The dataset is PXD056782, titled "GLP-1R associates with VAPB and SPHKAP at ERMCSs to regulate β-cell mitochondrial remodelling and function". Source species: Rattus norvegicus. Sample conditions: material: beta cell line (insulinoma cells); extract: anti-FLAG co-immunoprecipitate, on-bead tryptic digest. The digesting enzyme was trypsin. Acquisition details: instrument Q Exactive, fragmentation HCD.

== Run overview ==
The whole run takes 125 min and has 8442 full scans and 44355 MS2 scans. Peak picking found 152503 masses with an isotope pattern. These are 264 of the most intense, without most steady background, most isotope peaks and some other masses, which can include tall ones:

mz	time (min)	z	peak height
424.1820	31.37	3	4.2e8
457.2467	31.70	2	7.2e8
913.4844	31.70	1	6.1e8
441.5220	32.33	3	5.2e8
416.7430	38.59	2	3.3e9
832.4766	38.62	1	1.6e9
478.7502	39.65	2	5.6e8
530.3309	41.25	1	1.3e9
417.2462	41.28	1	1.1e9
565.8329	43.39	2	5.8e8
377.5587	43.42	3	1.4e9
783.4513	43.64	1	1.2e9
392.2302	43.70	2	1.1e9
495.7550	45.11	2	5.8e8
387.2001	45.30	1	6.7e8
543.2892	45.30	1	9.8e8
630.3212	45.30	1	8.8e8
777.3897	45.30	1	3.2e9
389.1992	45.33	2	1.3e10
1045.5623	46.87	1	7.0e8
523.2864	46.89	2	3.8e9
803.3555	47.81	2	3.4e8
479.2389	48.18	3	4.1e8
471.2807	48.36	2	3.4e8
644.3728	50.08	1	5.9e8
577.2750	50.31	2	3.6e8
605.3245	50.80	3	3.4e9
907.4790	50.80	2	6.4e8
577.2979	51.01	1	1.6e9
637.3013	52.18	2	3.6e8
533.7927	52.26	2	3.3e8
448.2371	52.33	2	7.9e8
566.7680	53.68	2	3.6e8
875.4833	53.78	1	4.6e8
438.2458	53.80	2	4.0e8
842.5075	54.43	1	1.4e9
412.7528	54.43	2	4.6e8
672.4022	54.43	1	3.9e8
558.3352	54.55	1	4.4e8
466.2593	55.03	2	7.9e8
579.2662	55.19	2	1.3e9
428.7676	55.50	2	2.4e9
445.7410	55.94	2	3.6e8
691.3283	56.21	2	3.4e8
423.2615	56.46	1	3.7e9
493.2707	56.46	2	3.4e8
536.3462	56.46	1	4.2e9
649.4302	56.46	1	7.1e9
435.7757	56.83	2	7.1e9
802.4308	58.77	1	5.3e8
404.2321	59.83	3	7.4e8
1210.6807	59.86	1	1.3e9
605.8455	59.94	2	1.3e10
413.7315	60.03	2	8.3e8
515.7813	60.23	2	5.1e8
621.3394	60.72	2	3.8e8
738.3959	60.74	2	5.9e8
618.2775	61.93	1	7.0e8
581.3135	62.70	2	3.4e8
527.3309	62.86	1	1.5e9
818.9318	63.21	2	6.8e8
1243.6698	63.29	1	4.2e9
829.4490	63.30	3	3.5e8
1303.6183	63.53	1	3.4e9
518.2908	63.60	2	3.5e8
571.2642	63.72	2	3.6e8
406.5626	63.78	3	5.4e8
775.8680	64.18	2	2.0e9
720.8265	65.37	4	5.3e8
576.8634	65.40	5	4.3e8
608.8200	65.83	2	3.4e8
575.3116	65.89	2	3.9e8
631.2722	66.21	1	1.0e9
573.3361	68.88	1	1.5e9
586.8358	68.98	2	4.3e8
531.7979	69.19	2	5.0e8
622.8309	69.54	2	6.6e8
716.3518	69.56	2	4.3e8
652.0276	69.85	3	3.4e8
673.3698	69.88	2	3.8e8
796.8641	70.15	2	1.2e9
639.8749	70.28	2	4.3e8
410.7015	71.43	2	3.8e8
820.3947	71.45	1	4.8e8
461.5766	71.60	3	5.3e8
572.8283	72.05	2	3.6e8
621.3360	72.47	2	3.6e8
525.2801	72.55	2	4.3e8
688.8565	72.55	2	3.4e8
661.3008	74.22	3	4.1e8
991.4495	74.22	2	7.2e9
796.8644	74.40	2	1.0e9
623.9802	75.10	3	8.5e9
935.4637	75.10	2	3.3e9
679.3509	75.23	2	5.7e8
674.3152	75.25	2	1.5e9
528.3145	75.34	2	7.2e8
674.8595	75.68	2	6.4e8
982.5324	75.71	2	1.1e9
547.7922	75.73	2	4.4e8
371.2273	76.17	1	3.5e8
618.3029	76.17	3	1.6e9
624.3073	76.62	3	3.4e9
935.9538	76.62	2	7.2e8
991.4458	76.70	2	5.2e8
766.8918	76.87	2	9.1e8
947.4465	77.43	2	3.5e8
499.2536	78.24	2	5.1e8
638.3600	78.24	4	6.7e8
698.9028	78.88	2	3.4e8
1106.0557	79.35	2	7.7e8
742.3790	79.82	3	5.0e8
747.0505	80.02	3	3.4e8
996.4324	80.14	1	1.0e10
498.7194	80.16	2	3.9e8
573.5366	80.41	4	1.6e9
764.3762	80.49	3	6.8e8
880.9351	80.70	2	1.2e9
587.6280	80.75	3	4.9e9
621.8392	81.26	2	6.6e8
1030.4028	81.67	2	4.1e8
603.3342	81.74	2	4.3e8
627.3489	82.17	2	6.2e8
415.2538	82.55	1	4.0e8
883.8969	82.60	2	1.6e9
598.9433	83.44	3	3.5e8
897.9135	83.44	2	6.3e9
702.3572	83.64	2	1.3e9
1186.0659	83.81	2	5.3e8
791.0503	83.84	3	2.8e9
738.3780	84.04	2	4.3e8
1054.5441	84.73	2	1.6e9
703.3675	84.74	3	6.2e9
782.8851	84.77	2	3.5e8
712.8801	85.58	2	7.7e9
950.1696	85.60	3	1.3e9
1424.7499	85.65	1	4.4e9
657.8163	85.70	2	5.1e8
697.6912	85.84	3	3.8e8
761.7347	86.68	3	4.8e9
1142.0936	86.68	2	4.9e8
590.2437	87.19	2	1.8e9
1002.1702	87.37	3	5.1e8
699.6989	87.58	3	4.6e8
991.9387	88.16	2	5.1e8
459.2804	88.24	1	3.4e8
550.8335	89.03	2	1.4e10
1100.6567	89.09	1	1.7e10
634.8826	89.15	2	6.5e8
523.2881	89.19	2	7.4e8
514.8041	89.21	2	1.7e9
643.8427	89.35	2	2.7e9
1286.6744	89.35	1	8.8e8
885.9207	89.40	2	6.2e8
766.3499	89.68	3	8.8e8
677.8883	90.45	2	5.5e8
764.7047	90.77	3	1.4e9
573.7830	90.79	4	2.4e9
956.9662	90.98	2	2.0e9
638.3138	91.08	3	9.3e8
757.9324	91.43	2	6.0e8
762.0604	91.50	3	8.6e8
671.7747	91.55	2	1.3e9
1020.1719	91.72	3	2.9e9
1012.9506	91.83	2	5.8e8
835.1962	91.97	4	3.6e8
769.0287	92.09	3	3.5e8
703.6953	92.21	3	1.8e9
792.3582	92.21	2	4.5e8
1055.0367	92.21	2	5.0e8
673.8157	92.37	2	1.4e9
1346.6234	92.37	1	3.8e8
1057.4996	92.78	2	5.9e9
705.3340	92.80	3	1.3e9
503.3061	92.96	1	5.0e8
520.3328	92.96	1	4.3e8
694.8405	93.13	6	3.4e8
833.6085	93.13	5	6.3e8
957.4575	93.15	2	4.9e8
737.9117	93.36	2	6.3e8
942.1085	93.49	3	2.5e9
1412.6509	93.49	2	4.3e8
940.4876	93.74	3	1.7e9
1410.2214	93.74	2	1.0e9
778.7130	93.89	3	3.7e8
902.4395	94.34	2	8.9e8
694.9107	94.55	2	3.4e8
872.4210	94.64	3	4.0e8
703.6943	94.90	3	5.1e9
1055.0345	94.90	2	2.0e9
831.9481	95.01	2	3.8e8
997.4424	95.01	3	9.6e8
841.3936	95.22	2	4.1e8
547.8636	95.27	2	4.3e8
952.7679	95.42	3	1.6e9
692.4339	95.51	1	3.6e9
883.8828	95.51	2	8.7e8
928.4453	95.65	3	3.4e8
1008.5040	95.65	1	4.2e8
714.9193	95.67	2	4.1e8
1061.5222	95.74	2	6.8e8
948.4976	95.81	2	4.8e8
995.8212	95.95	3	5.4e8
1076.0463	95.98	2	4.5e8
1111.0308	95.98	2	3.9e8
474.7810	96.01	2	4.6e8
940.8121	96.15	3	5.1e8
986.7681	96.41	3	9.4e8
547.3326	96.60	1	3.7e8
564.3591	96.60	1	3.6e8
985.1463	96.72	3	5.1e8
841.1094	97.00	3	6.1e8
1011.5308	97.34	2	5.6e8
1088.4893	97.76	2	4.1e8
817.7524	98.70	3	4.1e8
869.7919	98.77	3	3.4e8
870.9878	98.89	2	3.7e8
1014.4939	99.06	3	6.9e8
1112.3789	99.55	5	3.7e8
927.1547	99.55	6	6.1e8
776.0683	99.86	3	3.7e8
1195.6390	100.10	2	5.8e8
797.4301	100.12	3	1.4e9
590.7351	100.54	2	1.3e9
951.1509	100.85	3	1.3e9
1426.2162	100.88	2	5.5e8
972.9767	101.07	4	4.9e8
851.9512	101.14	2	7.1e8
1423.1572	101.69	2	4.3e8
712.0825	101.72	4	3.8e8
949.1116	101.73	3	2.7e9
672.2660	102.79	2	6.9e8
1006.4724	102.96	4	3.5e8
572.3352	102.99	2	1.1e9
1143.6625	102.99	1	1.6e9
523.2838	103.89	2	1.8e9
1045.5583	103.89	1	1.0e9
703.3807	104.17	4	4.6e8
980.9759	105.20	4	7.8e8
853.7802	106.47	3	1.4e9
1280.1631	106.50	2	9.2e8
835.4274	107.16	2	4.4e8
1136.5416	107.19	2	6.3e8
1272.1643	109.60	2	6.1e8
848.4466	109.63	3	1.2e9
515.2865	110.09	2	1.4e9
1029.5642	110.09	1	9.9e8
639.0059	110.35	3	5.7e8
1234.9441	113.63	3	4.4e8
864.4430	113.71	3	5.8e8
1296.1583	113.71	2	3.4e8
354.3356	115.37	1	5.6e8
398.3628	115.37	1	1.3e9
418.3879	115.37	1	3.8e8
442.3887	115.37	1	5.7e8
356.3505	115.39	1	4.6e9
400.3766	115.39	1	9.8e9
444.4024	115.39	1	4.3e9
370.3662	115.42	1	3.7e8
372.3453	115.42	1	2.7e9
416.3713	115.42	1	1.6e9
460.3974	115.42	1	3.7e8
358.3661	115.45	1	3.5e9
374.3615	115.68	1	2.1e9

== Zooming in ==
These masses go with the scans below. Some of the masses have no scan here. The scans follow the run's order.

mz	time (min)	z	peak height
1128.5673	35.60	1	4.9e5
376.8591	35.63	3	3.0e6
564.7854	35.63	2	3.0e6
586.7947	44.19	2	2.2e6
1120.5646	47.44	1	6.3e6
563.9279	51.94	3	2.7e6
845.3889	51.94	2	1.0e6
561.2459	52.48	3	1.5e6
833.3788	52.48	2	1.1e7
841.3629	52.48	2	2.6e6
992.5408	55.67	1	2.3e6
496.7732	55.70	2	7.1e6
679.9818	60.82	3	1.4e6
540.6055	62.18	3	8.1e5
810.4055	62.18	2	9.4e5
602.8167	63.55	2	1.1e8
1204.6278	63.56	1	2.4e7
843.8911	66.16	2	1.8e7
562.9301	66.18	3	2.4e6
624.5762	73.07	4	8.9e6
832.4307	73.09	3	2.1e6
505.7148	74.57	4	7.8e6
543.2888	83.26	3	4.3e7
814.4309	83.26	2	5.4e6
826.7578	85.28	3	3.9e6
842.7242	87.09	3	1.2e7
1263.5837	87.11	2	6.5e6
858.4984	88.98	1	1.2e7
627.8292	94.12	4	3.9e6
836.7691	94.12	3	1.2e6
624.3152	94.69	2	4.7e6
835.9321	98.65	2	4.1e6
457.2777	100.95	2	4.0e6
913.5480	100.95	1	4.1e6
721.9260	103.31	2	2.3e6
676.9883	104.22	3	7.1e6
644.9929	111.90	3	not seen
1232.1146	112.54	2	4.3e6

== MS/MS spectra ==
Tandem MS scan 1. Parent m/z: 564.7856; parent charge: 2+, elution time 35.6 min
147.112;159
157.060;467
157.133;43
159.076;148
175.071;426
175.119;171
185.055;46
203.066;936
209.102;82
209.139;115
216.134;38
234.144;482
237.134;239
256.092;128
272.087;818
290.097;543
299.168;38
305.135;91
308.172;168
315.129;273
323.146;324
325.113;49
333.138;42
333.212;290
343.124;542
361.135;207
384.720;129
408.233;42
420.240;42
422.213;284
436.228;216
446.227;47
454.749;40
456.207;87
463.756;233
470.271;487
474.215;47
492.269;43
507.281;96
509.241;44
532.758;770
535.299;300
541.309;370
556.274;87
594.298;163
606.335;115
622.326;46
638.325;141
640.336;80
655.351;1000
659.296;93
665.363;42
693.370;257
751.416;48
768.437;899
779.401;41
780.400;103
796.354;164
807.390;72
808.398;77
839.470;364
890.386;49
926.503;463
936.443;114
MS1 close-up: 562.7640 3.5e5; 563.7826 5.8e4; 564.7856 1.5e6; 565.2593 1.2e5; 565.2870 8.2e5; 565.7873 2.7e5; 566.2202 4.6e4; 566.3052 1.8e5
Potential peptides:
  SDSALNAHVSK (99%)
Peak identities: 655.351 (y6), 203.066 (b2), 768.437 (y7), 272.087 (b3-H2O), 290.097 (b3), 343.124 (b4-H2O), 470.271 (y4), 234.144 (y2), 926.503 (y9), 175.071 (a2), 541.309 (y5), 839.470 (y8), 323.146 (int. NAH), 333.212 (y3), 422.213 (int. NAHV), 237.134 (int. HV), 463.756 (y9++), 436.228 (int. LNAH), 361.135 (b4), 308.172 (int. AHV), 796.354 (b8), 147.112 (y1), 159.076 (int. SA), 638.325 (y6-NH3), 384.720 (y7++), 209.139 (int. HV-CO), 659.296 (b7), 556.274 (parent-NH3++), 456.207 (b5-H2O), 209.102 (int. AH), 474.215 (b5), 185.055 (b2-H2O), 333.138 (a4), 420.240 (y8++), 454.749 (y9-H2O++), 216.134 (y2-H2O), 299.168 (int. ALN)

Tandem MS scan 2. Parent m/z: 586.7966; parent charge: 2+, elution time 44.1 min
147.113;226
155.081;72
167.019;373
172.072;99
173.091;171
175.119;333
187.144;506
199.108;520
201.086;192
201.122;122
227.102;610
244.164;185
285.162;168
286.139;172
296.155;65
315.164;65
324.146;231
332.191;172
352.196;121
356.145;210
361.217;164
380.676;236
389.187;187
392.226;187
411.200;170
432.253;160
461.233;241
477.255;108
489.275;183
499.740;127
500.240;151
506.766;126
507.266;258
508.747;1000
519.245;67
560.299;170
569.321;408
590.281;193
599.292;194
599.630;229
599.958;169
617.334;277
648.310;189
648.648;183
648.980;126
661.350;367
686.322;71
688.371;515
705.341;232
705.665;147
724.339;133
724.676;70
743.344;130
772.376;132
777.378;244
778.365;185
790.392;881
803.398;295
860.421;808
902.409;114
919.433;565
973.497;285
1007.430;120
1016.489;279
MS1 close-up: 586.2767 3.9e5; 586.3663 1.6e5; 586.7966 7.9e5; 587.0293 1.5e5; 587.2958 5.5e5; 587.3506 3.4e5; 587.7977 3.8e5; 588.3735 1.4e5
Potential peptides:
  GVPEETVENAK (90%)
Peak identities: 508.747 (y9++), 790.392 (y7), 919.433 (y8), 661.350 (y6), 1016.489 (y9), 461.233 (y4), 147.113 (y1), 356.145 (int. PEE), 332.191 (y3), 560.299 (y5), 500.240 (y9-NH3++), 772.376 (y7-H2O), 499.740 (y9-H2O++), 201.122 (y2-NH3), 902.409 (y8-NH3), 315.164 (y3-NH3)

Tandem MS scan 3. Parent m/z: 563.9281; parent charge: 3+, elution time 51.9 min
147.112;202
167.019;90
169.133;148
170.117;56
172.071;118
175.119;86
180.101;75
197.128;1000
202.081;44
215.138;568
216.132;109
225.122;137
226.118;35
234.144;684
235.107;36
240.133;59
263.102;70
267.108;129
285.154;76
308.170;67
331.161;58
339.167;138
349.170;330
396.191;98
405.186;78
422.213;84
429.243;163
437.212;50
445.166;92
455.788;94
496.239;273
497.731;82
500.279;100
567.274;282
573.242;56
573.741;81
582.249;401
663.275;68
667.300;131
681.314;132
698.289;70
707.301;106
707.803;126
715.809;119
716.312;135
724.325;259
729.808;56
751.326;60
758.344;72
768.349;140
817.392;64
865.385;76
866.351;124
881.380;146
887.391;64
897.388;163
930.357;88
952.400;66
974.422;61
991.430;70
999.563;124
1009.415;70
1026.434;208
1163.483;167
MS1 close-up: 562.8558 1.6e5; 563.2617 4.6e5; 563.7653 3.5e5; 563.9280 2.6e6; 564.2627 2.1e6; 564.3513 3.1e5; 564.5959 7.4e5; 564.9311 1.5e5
Potential peptides:
  EINGIHEESNAFDSK (99%)
Peak identities: 234.144 (y2), 215.138 (a2), 582.249 (y10++), 349.170 (y3), 567.274 (y5), 496.239 (y4), 724.325 (y13++), 1026.434 (y9), 147.112 (y1), 1163.483 (y10), 897.388 (y8), 768.349 (y7), 339.167 (b3-H2O), 225.122 (b2-H2O), 716.312 (y13-NH3++ 13C), 681.314 (y6), 667.300 (y12++), 267.108 (int. HE), 715.809 (y13-NH3++), 172.071 (int. NG), 216.132 (y2-H2O), 396.191 (b4-H2O), 422.213 (int. NGIH), 573.741 (y10-NH3++), 285.154 (int. ING), 1009.415 (y9-NH3), 263.102 (int. FD), 308.170 (int. GIH), 751.326 (y7-NH3), 331.161 (y3-H2O), 573.242 (y10-H2O++), 437.212 (int. GIHE), 202.081 (int. SN), 235.107 (int. FD-CO)

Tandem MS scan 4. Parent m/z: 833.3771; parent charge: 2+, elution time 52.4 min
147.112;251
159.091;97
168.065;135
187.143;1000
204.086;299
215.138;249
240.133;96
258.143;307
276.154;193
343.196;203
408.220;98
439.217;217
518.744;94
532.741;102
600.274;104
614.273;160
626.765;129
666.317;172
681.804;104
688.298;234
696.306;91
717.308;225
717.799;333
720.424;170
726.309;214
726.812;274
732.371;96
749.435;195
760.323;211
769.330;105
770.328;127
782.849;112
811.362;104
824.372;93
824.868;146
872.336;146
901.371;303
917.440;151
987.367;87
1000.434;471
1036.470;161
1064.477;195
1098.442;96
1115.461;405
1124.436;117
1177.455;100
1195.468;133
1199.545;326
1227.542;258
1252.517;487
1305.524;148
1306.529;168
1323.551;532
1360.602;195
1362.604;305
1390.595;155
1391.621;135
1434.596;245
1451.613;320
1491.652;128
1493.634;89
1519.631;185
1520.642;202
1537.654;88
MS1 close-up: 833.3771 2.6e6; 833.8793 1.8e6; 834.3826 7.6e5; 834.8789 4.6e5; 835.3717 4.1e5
Potential peptides: not identified

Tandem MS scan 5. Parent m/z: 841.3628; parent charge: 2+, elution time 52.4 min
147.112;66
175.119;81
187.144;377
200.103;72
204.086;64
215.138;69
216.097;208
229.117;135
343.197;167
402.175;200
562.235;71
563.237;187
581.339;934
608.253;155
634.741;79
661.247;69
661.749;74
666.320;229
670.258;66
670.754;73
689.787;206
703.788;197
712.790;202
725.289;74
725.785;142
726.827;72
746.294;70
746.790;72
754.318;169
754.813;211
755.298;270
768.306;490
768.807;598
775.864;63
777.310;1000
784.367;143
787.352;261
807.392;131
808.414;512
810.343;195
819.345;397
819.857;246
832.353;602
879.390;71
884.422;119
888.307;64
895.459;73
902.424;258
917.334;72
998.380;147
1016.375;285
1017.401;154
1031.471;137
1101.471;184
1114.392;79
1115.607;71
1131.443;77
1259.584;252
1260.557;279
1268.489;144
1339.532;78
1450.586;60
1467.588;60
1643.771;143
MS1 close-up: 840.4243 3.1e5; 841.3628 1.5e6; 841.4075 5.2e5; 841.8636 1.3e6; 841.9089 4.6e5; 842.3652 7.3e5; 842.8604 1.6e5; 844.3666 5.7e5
Potential peptides:
  TIQAHDVGGYYYEK with a calcium ion in place of two protons (+37.947 Da); the site is not settled (90%)
Peak identities: 832.353 (parent-H2O++), 768.807 (b13++ 13C), 768.306 (b13++), 187.144 (a2), 402.175 (b7++), 703.788 (b12++), 343.197 (b3), 1268.489 (y10), 725.785 (y12-NH3++), 1114.392 (y9-NH3), 634.741 (y10++), 1339.532 (y11), 1131.443 (y9), 725.289 (y12-H2O++), 661.749 (y11-NH3++), 670.754 (y11++ 13C), 879.390 (y7), 215.138 (b2), 670.258 (y11++), 147.112 (y1), 1450.586 (y12-NH3), 1467.588 (y12)

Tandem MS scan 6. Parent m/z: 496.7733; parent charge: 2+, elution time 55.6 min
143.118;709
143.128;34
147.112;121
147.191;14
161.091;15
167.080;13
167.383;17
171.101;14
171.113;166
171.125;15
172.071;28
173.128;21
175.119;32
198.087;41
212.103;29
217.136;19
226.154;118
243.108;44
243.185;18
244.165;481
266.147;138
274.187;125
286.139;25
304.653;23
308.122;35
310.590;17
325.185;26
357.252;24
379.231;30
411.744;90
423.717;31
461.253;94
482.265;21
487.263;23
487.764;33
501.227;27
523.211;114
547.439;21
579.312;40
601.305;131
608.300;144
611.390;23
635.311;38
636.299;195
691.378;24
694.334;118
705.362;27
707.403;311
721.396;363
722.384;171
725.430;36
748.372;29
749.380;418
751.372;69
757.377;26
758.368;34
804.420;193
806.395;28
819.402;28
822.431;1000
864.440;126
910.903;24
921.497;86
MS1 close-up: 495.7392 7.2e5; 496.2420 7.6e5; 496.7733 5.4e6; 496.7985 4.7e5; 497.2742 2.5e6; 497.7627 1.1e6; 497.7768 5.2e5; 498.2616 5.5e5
Potential peptides:
  AVDSQILPK with a sodium ion in place of a proton (+21.982 Da); the site is not settled (90%)
Peak identities: 822.431 (y7), 143.118 (a2), 244.165 (y2), 749.380 (b7), 636.299 (b6), 804.420 (y7-H2O), 171.113 (b2), 608.300 (a6), 147.112 (y1), 226.154 (y2-H2O), 523.211 (b5), 461.253 (y8++), 921.497 (y8), 308.122 (b3), 487.764 (parent-H2O++), 357.252 (y3)

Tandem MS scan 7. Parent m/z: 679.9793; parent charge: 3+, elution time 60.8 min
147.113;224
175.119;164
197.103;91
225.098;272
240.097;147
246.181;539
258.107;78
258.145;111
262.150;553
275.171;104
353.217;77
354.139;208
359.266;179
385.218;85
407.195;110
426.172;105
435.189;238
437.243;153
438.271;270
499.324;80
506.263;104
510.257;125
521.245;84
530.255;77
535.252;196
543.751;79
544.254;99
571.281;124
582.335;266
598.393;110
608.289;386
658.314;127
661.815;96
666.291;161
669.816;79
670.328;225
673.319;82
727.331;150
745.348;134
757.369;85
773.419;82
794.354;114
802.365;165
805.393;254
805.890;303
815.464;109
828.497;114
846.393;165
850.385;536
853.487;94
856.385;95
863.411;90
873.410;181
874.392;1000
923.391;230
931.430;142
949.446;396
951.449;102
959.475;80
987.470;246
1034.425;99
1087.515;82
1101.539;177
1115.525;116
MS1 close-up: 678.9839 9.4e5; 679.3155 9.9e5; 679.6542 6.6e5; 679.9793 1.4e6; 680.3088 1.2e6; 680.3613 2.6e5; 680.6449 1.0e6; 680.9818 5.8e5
Potential peptides:
  RLDGESSELQEQMMEQK (99%)
Peak identities: 874.392 (b8), 987.470 (b9), 923.391 (y7), 147.113 (y1), 535.252 (y4), 846.393 (a8), 666.291 (y5), 727.331 (b7-H2O), 745.348 (b7), 658.314 (b6), 571.281 (b5), 1115.525 (b10), 794.354 (y6), 258.145 (y2-NH3), 275.171 (y2), 1034.425 (y8-NH3), 856.385 (b8-H2O), 385.218 (b3), 959.475 (a9)

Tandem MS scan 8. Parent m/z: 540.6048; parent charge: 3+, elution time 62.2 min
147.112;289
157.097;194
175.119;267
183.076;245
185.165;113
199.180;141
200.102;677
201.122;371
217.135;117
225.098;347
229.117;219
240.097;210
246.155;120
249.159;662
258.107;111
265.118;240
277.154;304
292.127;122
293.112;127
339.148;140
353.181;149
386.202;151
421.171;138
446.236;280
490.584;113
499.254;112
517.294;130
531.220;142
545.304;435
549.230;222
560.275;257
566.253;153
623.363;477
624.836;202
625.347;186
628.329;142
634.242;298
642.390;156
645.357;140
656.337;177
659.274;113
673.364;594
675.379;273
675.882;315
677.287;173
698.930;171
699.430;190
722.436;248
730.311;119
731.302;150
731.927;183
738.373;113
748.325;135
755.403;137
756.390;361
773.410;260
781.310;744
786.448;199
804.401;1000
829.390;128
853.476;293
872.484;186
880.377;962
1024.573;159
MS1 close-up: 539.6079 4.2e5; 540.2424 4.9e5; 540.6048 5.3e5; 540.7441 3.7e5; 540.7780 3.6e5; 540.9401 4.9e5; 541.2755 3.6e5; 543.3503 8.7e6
Potential peptides:
  QEYQQAVQQLEQK (99%)
Peak identities: 756.390 (y6-NH3), 147.112 (y1), 773.410 (y6), 549.230 (b4), 240.097 (b2-H2O), 872.484 (y7), 677.287 (b5), 386.202 (y3-H2O), 731.302 (b6-NH3), 628.329 (y5-NH3), 531.220 (b4-H2O), 645.357 (y5), 421.171 (b3), 755.403 (y6-H2O), 748.325 (b6), 517.294 (y4), 829.390 (b7-H2O), 730.311 (b6-H2O), 659.274 (b5-H2O), 258.107 (b2)
Further peaks fit a co-eluting peptide: YIMLNPSSR/2 at m/z 540.78, with 175.119 (y1), 277.154 (b2), 446.236 (y4), 560.275 (y5), 673.364 (y6), 804.401 (y7)

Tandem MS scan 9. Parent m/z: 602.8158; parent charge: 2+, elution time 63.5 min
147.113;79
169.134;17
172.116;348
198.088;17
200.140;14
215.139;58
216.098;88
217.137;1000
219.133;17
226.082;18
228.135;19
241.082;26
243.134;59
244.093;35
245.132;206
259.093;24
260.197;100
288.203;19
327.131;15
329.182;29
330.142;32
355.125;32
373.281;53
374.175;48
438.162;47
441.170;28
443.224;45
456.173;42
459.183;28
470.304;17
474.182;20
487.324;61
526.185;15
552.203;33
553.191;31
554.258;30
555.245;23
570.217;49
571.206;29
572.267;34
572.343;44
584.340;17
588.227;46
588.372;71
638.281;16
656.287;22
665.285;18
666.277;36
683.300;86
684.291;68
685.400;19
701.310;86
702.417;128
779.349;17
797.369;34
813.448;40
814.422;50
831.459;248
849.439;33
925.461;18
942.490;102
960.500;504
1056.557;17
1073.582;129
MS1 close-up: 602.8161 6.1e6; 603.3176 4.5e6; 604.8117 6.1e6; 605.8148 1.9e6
Potential peptides:
  MLEENTNILK (99%)
Peak identities: 217.137 (a2), 960.500 (y8), 831.459 (y7), 245.132 (b2), 1073.582 (y9), 702.417 (y6), 942.490 (y8-H2O), 260.197 (y2), 216.098 (int. NT), 147.113 (y1), 588.372 (y5), 487.324 (y4), 243.134 (int. LE), 215.139 (int. LE-CO), 373.281 (y3), 374.175 (b3), 443.224 (int. NTNI), 813.448 (y7-H2O), 244.093 (int. EN), 330.142 (int. NTN), 329.182 (int. TNI), 459.183 (int. ENTN), 241.082 (int. EE-H2O), 259.093 (int. EE), 474.182 (int. EENT), 228.135 (int. NI), 226.082 (int. EN-H2O), 1056.557 (y9-NH3), 198.088 (int. NT-H2O), 200.140 (int. NI-CO)

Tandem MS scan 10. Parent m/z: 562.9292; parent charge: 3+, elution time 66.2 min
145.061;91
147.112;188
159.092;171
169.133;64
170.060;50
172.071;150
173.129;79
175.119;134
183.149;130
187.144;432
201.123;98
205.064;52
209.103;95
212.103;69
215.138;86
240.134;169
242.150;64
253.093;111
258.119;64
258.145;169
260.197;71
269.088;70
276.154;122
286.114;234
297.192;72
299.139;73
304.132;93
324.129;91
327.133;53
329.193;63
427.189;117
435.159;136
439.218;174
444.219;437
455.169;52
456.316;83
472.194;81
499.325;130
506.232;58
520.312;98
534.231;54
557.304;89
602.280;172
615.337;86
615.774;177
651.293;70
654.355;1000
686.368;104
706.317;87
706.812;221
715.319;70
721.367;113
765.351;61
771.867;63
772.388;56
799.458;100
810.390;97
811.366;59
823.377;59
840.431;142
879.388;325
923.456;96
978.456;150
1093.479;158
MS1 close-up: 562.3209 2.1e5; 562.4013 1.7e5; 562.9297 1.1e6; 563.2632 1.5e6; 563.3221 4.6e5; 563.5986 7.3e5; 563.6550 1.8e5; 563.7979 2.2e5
Against scan 5, the neutral mass is about 5.05 Da heavier. Shared peaks include scan 5's y1 and y7. Shifted by that mass, divided by the ion's charge: that scan's b12++ to 706.317.
Potential peptides:
  [Carbamyl]-TIQAHDVGGYYYEK (85%)
  none of these (15%)
Peak identities: 879.388 (y7), 706.812 (y12-NH3++), 147.112 (y1), 615.774 (y10++), 439.218 (y3), 602.280 (y4), 258.145 (b2), 240.134 (b2-H2O), 1093.479 (y9), 978.456 (y8), 276.154 (y2), 145.061 (b1), 324.129 (int. AHD), 706.317 (b12++), 651.293 (y11++), 715.319 (y12++), 771.867 (y13++), 765.351 (y5)

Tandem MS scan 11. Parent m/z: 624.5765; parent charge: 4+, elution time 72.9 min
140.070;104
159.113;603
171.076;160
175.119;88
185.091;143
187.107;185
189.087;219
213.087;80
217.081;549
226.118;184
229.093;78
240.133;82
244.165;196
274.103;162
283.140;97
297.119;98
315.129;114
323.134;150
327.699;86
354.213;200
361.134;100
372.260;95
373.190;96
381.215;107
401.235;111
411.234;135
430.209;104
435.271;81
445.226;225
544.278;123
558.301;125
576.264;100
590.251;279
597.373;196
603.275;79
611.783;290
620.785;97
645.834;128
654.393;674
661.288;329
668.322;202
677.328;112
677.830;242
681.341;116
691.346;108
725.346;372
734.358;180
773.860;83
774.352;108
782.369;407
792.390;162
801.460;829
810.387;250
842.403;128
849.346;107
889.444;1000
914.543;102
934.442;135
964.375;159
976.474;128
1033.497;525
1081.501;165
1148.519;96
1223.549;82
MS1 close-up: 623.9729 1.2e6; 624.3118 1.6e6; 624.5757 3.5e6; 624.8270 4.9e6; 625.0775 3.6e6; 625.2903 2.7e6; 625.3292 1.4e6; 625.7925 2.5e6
Potential peptides:
  QTQQRPPDMSALNNLFGPQKPK (90%)
Peak identities: 801.460 (y7), 654.393 (y6), 782.369 (b14-H2O++), 725.346 (b13-H2O++), 611.783 (b11-H2O++), 668.322 (b12-H2O++), 354.213 (int. PQK), 597.373 (y5), 244.165 (y2), 734.358 (b13++), 411.234 (int. GPQK), 934.442 (b8-NH3), 677.328 (b12++), 401.235 (y7++), 430.209 (int. FGPQ), 914.543 (y8), 576.264 (b10-H2O++), 620.785 (b11++), 283.140 (int. GPQ), 372.260 (y3), 327.699 (y6++), 1223.549 (b11-NH3), 213.087 (b2-NH3)

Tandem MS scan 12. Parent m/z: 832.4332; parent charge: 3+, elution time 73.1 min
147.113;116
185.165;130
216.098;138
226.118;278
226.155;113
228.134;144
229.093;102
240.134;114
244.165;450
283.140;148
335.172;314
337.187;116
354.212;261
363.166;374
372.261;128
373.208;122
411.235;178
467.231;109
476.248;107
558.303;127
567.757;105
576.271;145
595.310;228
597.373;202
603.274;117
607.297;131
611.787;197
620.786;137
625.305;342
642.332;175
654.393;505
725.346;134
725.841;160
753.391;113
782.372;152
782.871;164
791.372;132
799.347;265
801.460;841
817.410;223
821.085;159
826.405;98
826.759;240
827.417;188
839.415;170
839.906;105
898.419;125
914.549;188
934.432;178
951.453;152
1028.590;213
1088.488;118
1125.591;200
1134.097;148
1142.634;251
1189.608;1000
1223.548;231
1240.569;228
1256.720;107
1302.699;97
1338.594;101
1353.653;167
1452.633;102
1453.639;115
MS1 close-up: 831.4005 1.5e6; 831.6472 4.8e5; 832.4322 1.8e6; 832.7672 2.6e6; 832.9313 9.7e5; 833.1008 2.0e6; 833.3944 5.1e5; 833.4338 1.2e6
Same neutral mass as scan 11, at another charge and at about the same time. Recurring here: scan 11's b11++, y2, y3, y5, y6, y7 and y8.
Potential peptides:
  QTQQRPPDMSALNNLFGPQKPK (99%)
Peak identities: 801.460 (y7), 654.393 (y6), 244.165 (y2), 625.305 (b5-NH3), 226.118 (int. PQ), 354.212 (int. PQK), 1142.634 (y10), 826.759 (parent-NH3+++), 1223.548 (b11-NH3), 1240.569 (b11), 1028.590 (y9), 597.373 (y5), 1125.591 (y10-NH3), 611.787 (b11-H2O++), 914.549 (y8), 411.235 (int. GPQK), 934.432 (b8-NH3), 642.332 (b5), 839.415 (b15-NH3++), 1353.653 (b12), 782.871 (b14-NH3++), 725.841 (b13-NH3++), 782.372 (b14-H2O++), 951.453 (b8), 283.140 (int. GPQ), 576.271 (b10-H2O++), 228.134 (int. LN), 620.786 (b11++), 725.346 (b13-H2O++), 791.372 (b14++), 372.261 (y3), 147.113 (y1), 226.155 (y2-H2O), 467.231 (b8-H2O++), 229.093 (int. NN)
Further peaks fit a co-eluting peptide: SAGFIPIKEDFSPEK/2 at m/z 832.93, with 216.098 (b3), 363.166 (b4), 373.208 (y3), 476.248 (b5), 1189.608 (y10), 1302.699 (y11)

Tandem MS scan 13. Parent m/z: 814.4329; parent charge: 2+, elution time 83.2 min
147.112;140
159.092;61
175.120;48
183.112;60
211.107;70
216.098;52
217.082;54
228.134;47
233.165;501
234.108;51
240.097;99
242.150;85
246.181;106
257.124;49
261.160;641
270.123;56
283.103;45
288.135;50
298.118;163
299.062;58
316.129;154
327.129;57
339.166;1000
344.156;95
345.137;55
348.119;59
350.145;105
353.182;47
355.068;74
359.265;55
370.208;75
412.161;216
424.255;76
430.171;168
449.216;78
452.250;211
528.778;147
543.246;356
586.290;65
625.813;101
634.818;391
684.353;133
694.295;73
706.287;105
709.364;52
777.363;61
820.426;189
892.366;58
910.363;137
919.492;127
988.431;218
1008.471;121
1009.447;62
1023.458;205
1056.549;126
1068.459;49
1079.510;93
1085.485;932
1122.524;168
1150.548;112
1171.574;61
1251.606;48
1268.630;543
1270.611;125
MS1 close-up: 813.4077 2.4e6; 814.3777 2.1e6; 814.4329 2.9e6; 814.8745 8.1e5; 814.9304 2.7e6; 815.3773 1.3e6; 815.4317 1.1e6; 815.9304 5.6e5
Potential peptides:
  FLVPDHVNMSELVK (99%)
Peak identities: 261.160 (b2), 1268.630 (y11), 233.165 (a2), 634.818 (y11++), 820.426 (y7), 528.778 (y9++), 147.112 (y1), 684.353 (y12++), 919.492 (y8), 1056.549 (y9), 246.181 (y2), 350.145 (int. PDH), 625.813 (y11-H2O++), 449.216 (int. VPDH), 694.295 (int. PDHVNM), 586.290 (y10++), 1171.574 (y10), 348.119 (int. MSE), 359.265 (y3), 709.364 (b6)

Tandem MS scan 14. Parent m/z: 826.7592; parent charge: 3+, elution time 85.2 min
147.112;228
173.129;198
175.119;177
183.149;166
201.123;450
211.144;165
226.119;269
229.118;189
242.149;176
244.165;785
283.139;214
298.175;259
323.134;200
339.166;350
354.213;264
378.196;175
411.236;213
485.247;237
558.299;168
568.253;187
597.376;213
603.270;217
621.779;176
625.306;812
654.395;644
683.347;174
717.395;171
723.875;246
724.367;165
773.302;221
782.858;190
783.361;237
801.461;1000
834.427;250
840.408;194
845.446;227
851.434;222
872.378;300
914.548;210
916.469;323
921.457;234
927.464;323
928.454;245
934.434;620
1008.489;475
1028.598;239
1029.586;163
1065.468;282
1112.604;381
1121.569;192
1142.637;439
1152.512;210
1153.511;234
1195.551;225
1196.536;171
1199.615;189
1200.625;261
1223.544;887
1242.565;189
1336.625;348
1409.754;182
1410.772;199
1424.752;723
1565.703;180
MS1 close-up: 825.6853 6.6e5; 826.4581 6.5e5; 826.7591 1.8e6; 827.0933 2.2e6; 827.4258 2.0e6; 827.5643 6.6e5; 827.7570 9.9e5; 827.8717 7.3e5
Relative to scan 11, this peptide measures about 17.02 Da lighter. The peaks in common include scan 11's y2, y5, y6, y7 and y8.
Potential peptides:
  [Gln->pyro-Glu]-QTQQRPPDMSALNNLFGPQKPK (99%)
Peak identities: 801.461 (y7), 1223.544 (b11), 625.306 (b5), 244.165 (y2), 654.395 (y6), 934.434 (b8), 1142.637 (y10), 1336.625 (b12), 927.464 (y17++), 1065.468 (b9), 226.119 (int. PQ), 354.213 (int. PQK), 1028.598 (y9), 783.361 (b14++ 13C), 1153.511 (b10 13C), 147.112 (y1), 1195.551 (a11), 603.270 (b11-H2O++), 283.139 (int. GPQ), 411.236 (int. GPQK), 597.376 (y5), 914.548 (y8), 1152.512 (b10), 323.134 (b3-H2O), 782.858 (b14++), 568.253 (b10-NH3++), 242.149 (y4-NH3++)
Further peaks fit a co-eluting peptide: YEHDDIVSTVTVLSSGTQAVSGSK/3 at m/z 827.41, with 378.196 (y4), 834.427 (y9), 872.378 (b7), 921.457 (y10), 1008.489 (y11)

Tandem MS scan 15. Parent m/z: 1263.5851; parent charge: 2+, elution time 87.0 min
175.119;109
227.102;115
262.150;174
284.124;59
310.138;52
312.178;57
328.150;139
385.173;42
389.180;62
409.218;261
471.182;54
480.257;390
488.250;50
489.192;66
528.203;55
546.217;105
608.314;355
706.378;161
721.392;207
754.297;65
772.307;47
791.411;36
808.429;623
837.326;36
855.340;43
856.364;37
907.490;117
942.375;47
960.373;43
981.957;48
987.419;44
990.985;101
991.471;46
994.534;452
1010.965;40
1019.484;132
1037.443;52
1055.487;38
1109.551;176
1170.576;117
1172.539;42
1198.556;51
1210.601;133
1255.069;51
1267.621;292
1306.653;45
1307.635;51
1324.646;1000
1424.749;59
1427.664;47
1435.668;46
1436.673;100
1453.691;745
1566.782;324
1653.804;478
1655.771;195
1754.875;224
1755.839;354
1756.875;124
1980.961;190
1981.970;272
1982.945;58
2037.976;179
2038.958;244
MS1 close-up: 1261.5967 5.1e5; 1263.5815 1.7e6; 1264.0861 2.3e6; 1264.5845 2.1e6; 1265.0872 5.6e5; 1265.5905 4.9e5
Potential peptides:
  GDTSGAGPETSLEGGTDSVSLQAFSR (99%)
Peak identities: 1324.646 (y13), 1453.691 (y14), 808.429 (y7), 1653.804 (y16), 994.534 (y9), 480.257 (y4), 608.314 (y5), 1566.782 (y15), 1267.621 (y12), 1981.970 (y19 13C), 409.218 (y3), 1754.875 (y17), 721.392 (y6), 1980.961 (y19), 2037.976 (y20), 1109.551 (y10), 262.150 (y2), 328.150 (int. PET), 1210.601 (y11), 1019.484 (y20++), 907.490 (y8), 227.102 (int. PE), 175.119 (y1), 546.217 (b7), 990.985 (y19++), 1436.673 (y14-NH3), 489.192 (b6), 754.297 (b9-H2O), 284.124 (int. GPE), 528.203 (b7-H2O), 471.182 (b6-H2O), 310.138 (int. PET-H2O), 1307.635 (y13-NH3), 1255.069 (parent-NH3++), 981.957 (y19-H2O++), 772.307 (b9), 942.375 (b11-H2O), 1435.668 (y14-H2O), 1306.653 (y13-H2O), 855.340 (b10-H2O), 960.373 (b11), 385.173 (int. GPET), 1010.965 (y20-NH3++), 791.411 (y7-NH3)

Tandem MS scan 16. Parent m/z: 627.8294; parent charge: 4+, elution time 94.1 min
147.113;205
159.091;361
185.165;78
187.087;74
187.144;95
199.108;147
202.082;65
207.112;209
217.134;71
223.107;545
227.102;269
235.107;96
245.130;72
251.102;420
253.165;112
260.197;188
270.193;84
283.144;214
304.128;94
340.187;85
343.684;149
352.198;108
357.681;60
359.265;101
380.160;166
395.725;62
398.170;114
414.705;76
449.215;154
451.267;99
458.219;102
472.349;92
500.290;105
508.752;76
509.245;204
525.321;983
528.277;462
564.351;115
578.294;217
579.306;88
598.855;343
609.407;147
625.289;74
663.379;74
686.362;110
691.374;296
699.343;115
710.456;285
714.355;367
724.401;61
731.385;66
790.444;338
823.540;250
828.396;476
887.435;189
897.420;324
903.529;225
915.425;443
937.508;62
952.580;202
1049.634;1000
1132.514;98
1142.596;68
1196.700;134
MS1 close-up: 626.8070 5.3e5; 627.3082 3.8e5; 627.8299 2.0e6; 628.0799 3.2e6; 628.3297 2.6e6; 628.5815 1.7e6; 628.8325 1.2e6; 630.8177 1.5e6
Potential peptides:
  LREEWNSFSYFPEITHIVIK (99%)
Peak identities: 1049.634 (y9), 525.321 (y9++), 223.107 (int. SY-CO), 828.396 (b6), 528.277 (b4), 915.425 (b7), 251.102 (int. SY), 714.355 (b5), 159.091 (Imm-W), 598.855 (y10++), 897.420 (b7-H2O), 691.374 (int. PEITHI), 710.456 (y6), 227.102 (int. PE), 823.540 (y7), 578.294 (int. PEITH), 207.112 (int. SF-CO), 147.113 (y1), 952.580 (y8), 887.435 (a7), 260.197 (y2), 380.160 (int. FSY-H2O), 449.215 (b7-H2O++), 199.108 (int. PE-CO), 609.407 (y5), 1196.700 (y10), 398.170 (int. FSY), 253.165 (b2-NH3), 686.362 (a5), 352.198 (int. ITH), 458.219 (b7++), 359.265 (y3), 451.267 (int. THIV), 1132.514 (b9-NH3), 235.107 (int. SF), 472.349 (y4), 340.187 (int. PEI), 270.193 (b2), 414.705 (b6++), 245.130 (int. FP), 217.134 (int. FP-CO), 202.082 (int. NS), 357.681 (b5++)

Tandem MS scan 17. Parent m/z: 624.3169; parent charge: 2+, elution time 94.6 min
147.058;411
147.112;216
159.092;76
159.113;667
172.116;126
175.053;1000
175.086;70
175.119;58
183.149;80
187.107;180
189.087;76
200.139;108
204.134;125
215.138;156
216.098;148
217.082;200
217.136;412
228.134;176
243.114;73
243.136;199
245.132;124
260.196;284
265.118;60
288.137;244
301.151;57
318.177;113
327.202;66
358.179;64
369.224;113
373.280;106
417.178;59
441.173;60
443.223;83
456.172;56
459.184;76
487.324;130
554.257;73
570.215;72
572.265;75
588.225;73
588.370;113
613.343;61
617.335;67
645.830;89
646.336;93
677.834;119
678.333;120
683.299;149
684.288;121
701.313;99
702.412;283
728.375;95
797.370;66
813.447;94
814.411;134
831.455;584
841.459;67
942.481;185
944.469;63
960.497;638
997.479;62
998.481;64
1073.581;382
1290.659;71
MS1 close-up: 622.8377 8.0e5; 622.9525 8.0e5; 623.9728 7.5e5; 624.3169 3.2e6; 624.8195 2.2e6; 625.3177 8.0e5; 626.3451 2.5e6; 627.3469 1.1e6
Against scan 9, the neutral mass is about 43.00 Da heavier. The peaks in common include scan 9's y2, y3, y4, y5, y6, y7, y8 and y9. Shifted by that mass: that scan's b2 to 288.137, b3 to 417.178.
Potential peptides:
  [Carbamyl]-MLEENTNILK (90%)
Peak identities: 175.053 (b1), 960.497 (y8), 831.455 (y7), 147.058 (a1), 1073.581 (y9), 260.196 (y2), 702.412 (y6), 288.137 (b2), 147.112 (y1), 243.136 (int. LE), 942.481 (y8-H2O), 228.134 (int. NI), 215.138 (int. LE-CO), 216.098 (int. NT), 487.324 (y4), 588.370 (y5), 200.139 (int. NI-CO), 373.280 (y3), 813.447 (y7-H2O), 443.223 (int. NTNI), 459.184 (int. ENTN), 417.178 (b3)

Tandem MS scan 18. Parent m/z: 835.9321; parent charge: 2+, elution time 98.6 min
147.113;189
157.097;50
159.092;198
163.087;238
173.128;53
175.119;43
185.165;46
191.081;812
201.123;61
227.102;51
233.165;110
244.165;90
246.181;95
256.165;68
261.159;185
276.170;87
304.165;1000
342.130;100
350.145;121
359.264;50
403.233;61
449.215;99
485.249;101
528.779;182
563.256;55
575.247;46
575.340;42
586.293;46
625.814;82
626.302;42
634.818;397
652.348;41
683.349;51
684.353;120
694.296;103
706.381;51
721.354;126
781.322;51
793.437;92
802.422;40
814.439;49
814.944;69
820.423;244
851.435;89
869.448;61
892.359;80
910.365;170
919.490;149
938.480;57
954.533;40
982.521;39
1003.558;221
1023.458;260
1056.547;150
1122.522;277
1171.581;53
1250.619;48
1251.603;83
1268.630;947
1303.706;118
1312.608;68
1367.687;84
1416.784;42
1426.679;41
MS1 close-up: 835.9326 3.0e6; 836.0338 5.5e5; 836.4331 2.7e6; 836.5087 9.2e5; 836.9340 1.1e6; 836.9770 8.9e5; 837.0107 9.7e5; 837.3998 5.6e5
Relative to scan 13, this peptide measures about 43.00 Da heavier. Recurring here: that scan's y8, y9, y9++, y10, y10++, y11, y11++ and y12++. Shifted by that mass: that scan's b2 to 304.165.
Potential peptides:
  [Carbamyl]-FLVPDHVNMSELVK (90%)
Peak identities: 304.165 (b2), 1268.630 (y11), 191.081 (b1), 634.818 (y11++), 820.423 (y7), 163.087 (a1), 147.113 (y1), 528.779 (y9++), 1056.547 (y9), 919.490 (y8), 350.145 (int. PDH), 684.353 (y12++), 694.296 (int. PDHVNM), 449.215 (int. VPDH), 246.181 (y2), 851.435 (b7), 276.170 (a2), 1367.687 (y12), 1251.603 (y11-NH3), 625.814 (y11-H2O++), 1312.608 (b11), 403.233 (b3), 563.256 (int. PDHVN), 1171.581 (y10), 706.381 (y6), 359.264 (y3), 1250.619 (y11-H2O), 586.293 (y10++), 575.340 (y5), 626.302 (y11-NH3++)

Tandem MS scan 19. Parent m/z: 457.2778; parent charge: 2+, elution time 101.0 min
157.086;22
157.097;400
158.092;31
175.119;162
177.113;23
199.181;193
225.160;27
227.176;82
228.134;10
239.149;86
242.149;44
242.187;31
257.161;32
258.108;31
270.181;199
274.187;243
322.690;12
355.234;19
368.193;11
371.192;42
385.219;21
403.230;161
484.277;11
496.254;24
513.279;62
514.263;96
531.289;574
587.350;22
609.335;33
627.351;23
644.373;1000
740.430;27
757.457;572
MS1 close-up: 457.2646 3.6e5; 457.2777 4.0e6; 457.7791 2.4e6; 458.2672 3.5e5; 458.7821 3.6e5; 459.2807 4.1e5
Potential peptides:
  [Carbamyl]-LLLQEVR (90%)
Peak identities: 644.373 (y5), 531.289 (y4), 757.457 (y6), 157.097 (b1), 274.187 (y2), 270.181 (b2), 199.181 (int. LL-CO), 175.119 (y1), 403.230 (y3), 514.263 (y4-NH3), 227.176 (int. LL), 513.279 (y4-H2O), 242.149 (int. LQ), 371.192 (int. LQE), 257.161 (y2-NH3), 242.187 (a2), 258.108 (int. QE), 158.092 (y1-NH3), 740.430 (y6-NH3), 627.351 (y5-NH3), 385.219 (y3-H2O), 355.234 (int. LLQ), 322.690 (y5++), 484.277 (int. LLQE)

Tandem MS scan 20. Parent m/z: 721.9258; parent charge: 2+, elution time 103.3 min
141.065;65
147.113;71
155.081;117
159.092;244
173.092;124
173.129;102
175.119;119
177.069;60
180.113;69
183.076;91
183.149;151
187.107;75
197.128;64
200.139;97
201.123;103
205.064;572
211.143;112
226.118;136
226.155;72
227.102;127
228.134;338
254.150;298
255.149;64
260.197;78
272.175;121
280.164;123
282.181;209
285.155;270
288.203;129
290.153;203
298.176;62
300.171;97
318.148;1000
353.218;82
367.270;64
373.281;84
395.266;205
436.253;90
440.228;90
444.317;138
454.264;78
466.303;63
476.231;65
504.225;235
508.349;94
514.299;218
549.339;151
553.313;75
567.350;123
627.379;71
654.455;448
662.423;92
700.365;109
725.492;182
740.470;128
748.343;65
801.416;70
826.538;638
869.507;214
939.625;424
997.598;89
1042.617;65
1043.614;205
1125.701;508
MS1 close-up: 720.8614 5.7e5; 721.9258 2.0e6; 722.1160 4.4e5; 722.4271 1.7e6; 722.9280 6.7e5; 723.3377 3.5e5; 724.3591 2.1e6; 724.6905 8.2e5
Potential peptides:
  M[Oxidation]GLWITAPIALLK (99%)
Peak identities: 318.148 (b3), 826.538 (y8), 205.064 (b2), 1125.701 (y10), 654.455 (y6), 939.625 (y9), 254.150 (b3-CH4SO), 159.092 (Imm-W), 504.225 (b4), 514.299 (int. LWIT), 282.181 (int. API), 395.266 (int. PIAL), 290.153 (a3), 725.492 (y7), 183.149 (int. PI-CO), 444.317 (y4), 173.092 (int. TA), 272.175 (int. LW-CO), 155.081 (int. TA-H2O), 211.143 (int. PI), 300.171 (int. LW), 508.349 (int. PIALL), 440.228 (b4-CH4SO), 373.281 (y3), 353.218 (int. APIA), 260.197 (y2), 553.313 (b5-CH4SO), 147.113 (y1), 141.065 (b2-CH4SO), 476.231 (a4), 177.069 (a2)

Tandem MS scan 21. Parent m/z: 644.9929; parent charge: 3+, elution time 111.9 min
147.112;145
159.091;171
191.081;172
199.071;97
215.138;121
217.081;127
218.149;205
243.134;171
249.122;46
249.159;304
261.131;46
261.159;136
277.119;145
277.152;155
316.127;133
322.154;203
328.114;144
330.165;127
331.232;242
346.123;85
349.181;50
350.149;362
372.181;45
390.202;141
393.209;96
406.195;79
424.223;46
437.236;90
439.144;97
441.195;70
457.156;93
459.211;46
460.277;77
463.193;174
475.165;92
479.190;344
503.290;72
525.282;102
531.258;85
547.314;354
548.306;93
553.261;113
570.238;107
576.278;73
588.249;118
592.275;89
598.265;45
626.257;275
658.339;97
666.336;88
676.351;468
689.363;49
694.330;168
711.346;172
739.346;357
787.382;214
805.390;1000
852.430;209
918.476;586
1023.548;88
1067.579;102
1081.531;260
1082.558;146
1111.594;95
Potential peptides:
  YWEFLIYLEESELAK (99%)
Peak identities: 805.390 (y7), 918.476 (y8), 676.351 (y6), 350.149 (b2), 739.346 (b5), 547.314 (y5), 479.190 (b3), 249.159 (int. IY-CO), 626.257 (b4), 1081.531 (y9), 331.232 (y3), 787.382 (y7-H2O), 852.430 (b6), 218.149 (y2), 322.154 (a2), 463.193 (int. WEF), 711.346 (a5), 159.091 (Imm-W), 243.134 (int. LE), 277.152 (int. IY), 147.112 (y1), 277.119 (int. EF), 328.114 (int. EES-H2O), 390.202 (int. EFL), 261.159 (int. FL), 316.127 (int. WE), 217.081 (int. ES), 330.165 (y6-NH3++), 215.138 (int. LE-CO), 199.071 (int. ES-H2O), 658.339 (y6-H2O), 475.165 (int. EESE), 346.123 (int. EES), 406.195 (int. YLE), 460.277 (y4), 576.278 (int. WEFL), 249.122 (int. EF-CO), 598.265 (a4)

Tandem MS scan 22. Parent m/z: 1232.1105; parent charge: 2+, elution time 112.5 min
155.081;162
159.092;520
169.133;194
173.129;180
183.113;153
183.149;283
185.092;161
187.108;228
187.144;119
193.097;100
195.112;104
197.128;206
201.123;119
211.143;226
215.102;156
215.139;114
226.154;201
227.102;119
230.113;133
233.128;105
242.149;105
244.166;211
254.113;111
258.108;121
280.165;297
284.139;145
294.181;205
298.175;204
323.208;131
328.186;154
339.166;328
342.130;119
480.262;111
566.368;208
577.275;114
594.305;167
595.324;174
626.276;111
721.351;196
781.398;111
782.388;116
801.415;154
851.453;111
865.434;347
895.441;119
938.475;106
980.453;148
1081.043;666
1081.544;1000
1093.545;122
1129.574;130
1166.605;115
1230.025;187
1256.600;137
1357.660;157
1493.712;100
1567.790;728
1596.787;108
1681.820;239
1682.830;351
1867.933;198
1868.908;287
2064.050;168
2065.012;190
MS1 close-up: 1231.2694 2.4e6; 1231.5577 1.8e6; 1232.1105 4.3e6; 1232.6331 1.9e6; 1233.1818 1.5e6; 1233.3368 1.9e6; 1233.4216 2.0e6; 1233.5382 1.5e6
Potential peptides:
  GPFPPVWN[Deamidated]PITYLDYNNLWR (90%)
  GPFPPVWNPITYLDYNNLWR selected as M+1 (5%)
A deamidated peptide is hard to tell from a heavier isotope of the unmodified one.
Peak identities for the first candidate: 1081.544 (y17++), 1567.790 (y12), 159.092 (Imm-W), 1682.830 (y13), 865.434 (y6), 1868.908 (y14), 294.181 (int. PPV), 2065.012 (y16), 595.324 (b6), 155.081 (b2), 1357.660 (y10), 980.453 (y7), 284.139 (b3-H2O), 1256.600 (y9), 1093.545 (y8), 781.398 (b7), 480.262 (int. PPVW)

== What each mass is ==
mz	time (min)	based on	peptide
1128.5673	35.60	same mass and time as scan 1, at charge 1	SDSALNAHVSK
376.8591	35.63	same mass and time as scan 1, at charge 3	SDSALNAHVSK
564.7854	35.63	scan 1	SDSALNAHVSK
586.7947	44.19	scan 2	GVPEETVENAK
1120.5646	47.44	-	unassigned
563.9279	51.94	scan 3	EINGIHEESNAFDSK
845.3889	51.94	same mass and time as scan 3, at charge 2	EINGIHEESNAFDSK
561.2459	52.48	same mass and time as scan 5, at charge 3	TIQAHDVGGYYYEK and a calcium ion in place of two protons (+37.947 Da), position not fixed by the fragments
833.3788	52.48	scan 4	unassigned
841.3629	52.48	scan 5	TIQAHDVGGYYYEK + a calcium ion in place of two protons (+37.947 Da) (site open)
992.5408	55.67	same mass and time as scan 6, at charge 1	AVDSQILPK with a sodium ion in place of a proton (+21.982 Da); the site is not settled
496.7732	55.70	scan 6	AVDSQILPK and a sodium ion in place of a proton (+21.982 Da), position not fixed by the fragments
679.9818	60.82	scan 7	RLDGESSELQEQMMEQK
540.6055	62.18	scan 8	QEYQQAVQQLEQK
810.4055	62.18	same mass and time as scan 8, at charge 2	QEYQQAVQQLEQK
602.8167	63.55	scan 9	MLEENTNILK
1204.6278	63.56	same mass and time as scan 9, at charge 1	MLEENTNILK
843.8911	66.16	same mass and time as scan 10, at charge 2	[Carbamyl]-TIQAHDVGGYYYEK
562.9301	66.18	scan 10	[Carbamyl]-TIQAHDVGGYYYEK
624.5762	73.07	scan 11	QTQQRPPDMSALNNLFGPQKPK
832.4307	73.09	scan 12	QTQQRPPDMSALNNLFGPQKPK
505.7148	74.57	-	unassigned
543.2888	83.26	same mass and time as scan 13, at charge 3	FLVPDHVNMSELVK
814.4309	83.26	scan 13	FLVPDHVNMSELVK
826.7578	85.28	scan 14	[Gln->pyro-Glu]-QTQQRPPDMSALNNLFGPQKPK
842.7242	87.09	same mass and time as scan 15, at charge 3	GDTSGAGPETSLEGGTDSVSLQAFSR
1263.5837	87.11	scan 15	GDTSGAGPETSLEGGTDSVSLQAFSR
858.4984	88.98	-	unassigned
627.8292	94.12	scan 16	LREEWNSFSYFPEITHIVIK
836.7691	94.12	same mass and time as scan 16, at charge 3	LREEWNSFSYFPEITHIVIK
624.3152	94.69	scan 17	[Carbamyl]-MLEENTNILK
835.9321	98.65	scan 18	[Carbamyl]-FLVPDHVNMSELVK
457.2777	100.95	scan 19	[Carbamyl]-LLLQEVR
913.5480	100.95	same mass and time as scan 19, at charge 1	[Carbamyl]-LLLQEVR
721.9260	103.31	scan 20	M[Oxidation]GLWITAPIALLK
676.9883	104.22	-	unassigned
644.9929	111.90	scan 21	YWEFLIYLEESELAK
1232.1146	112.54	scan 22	GPFPPVWN[Deamidated]PITYLDYNNLWR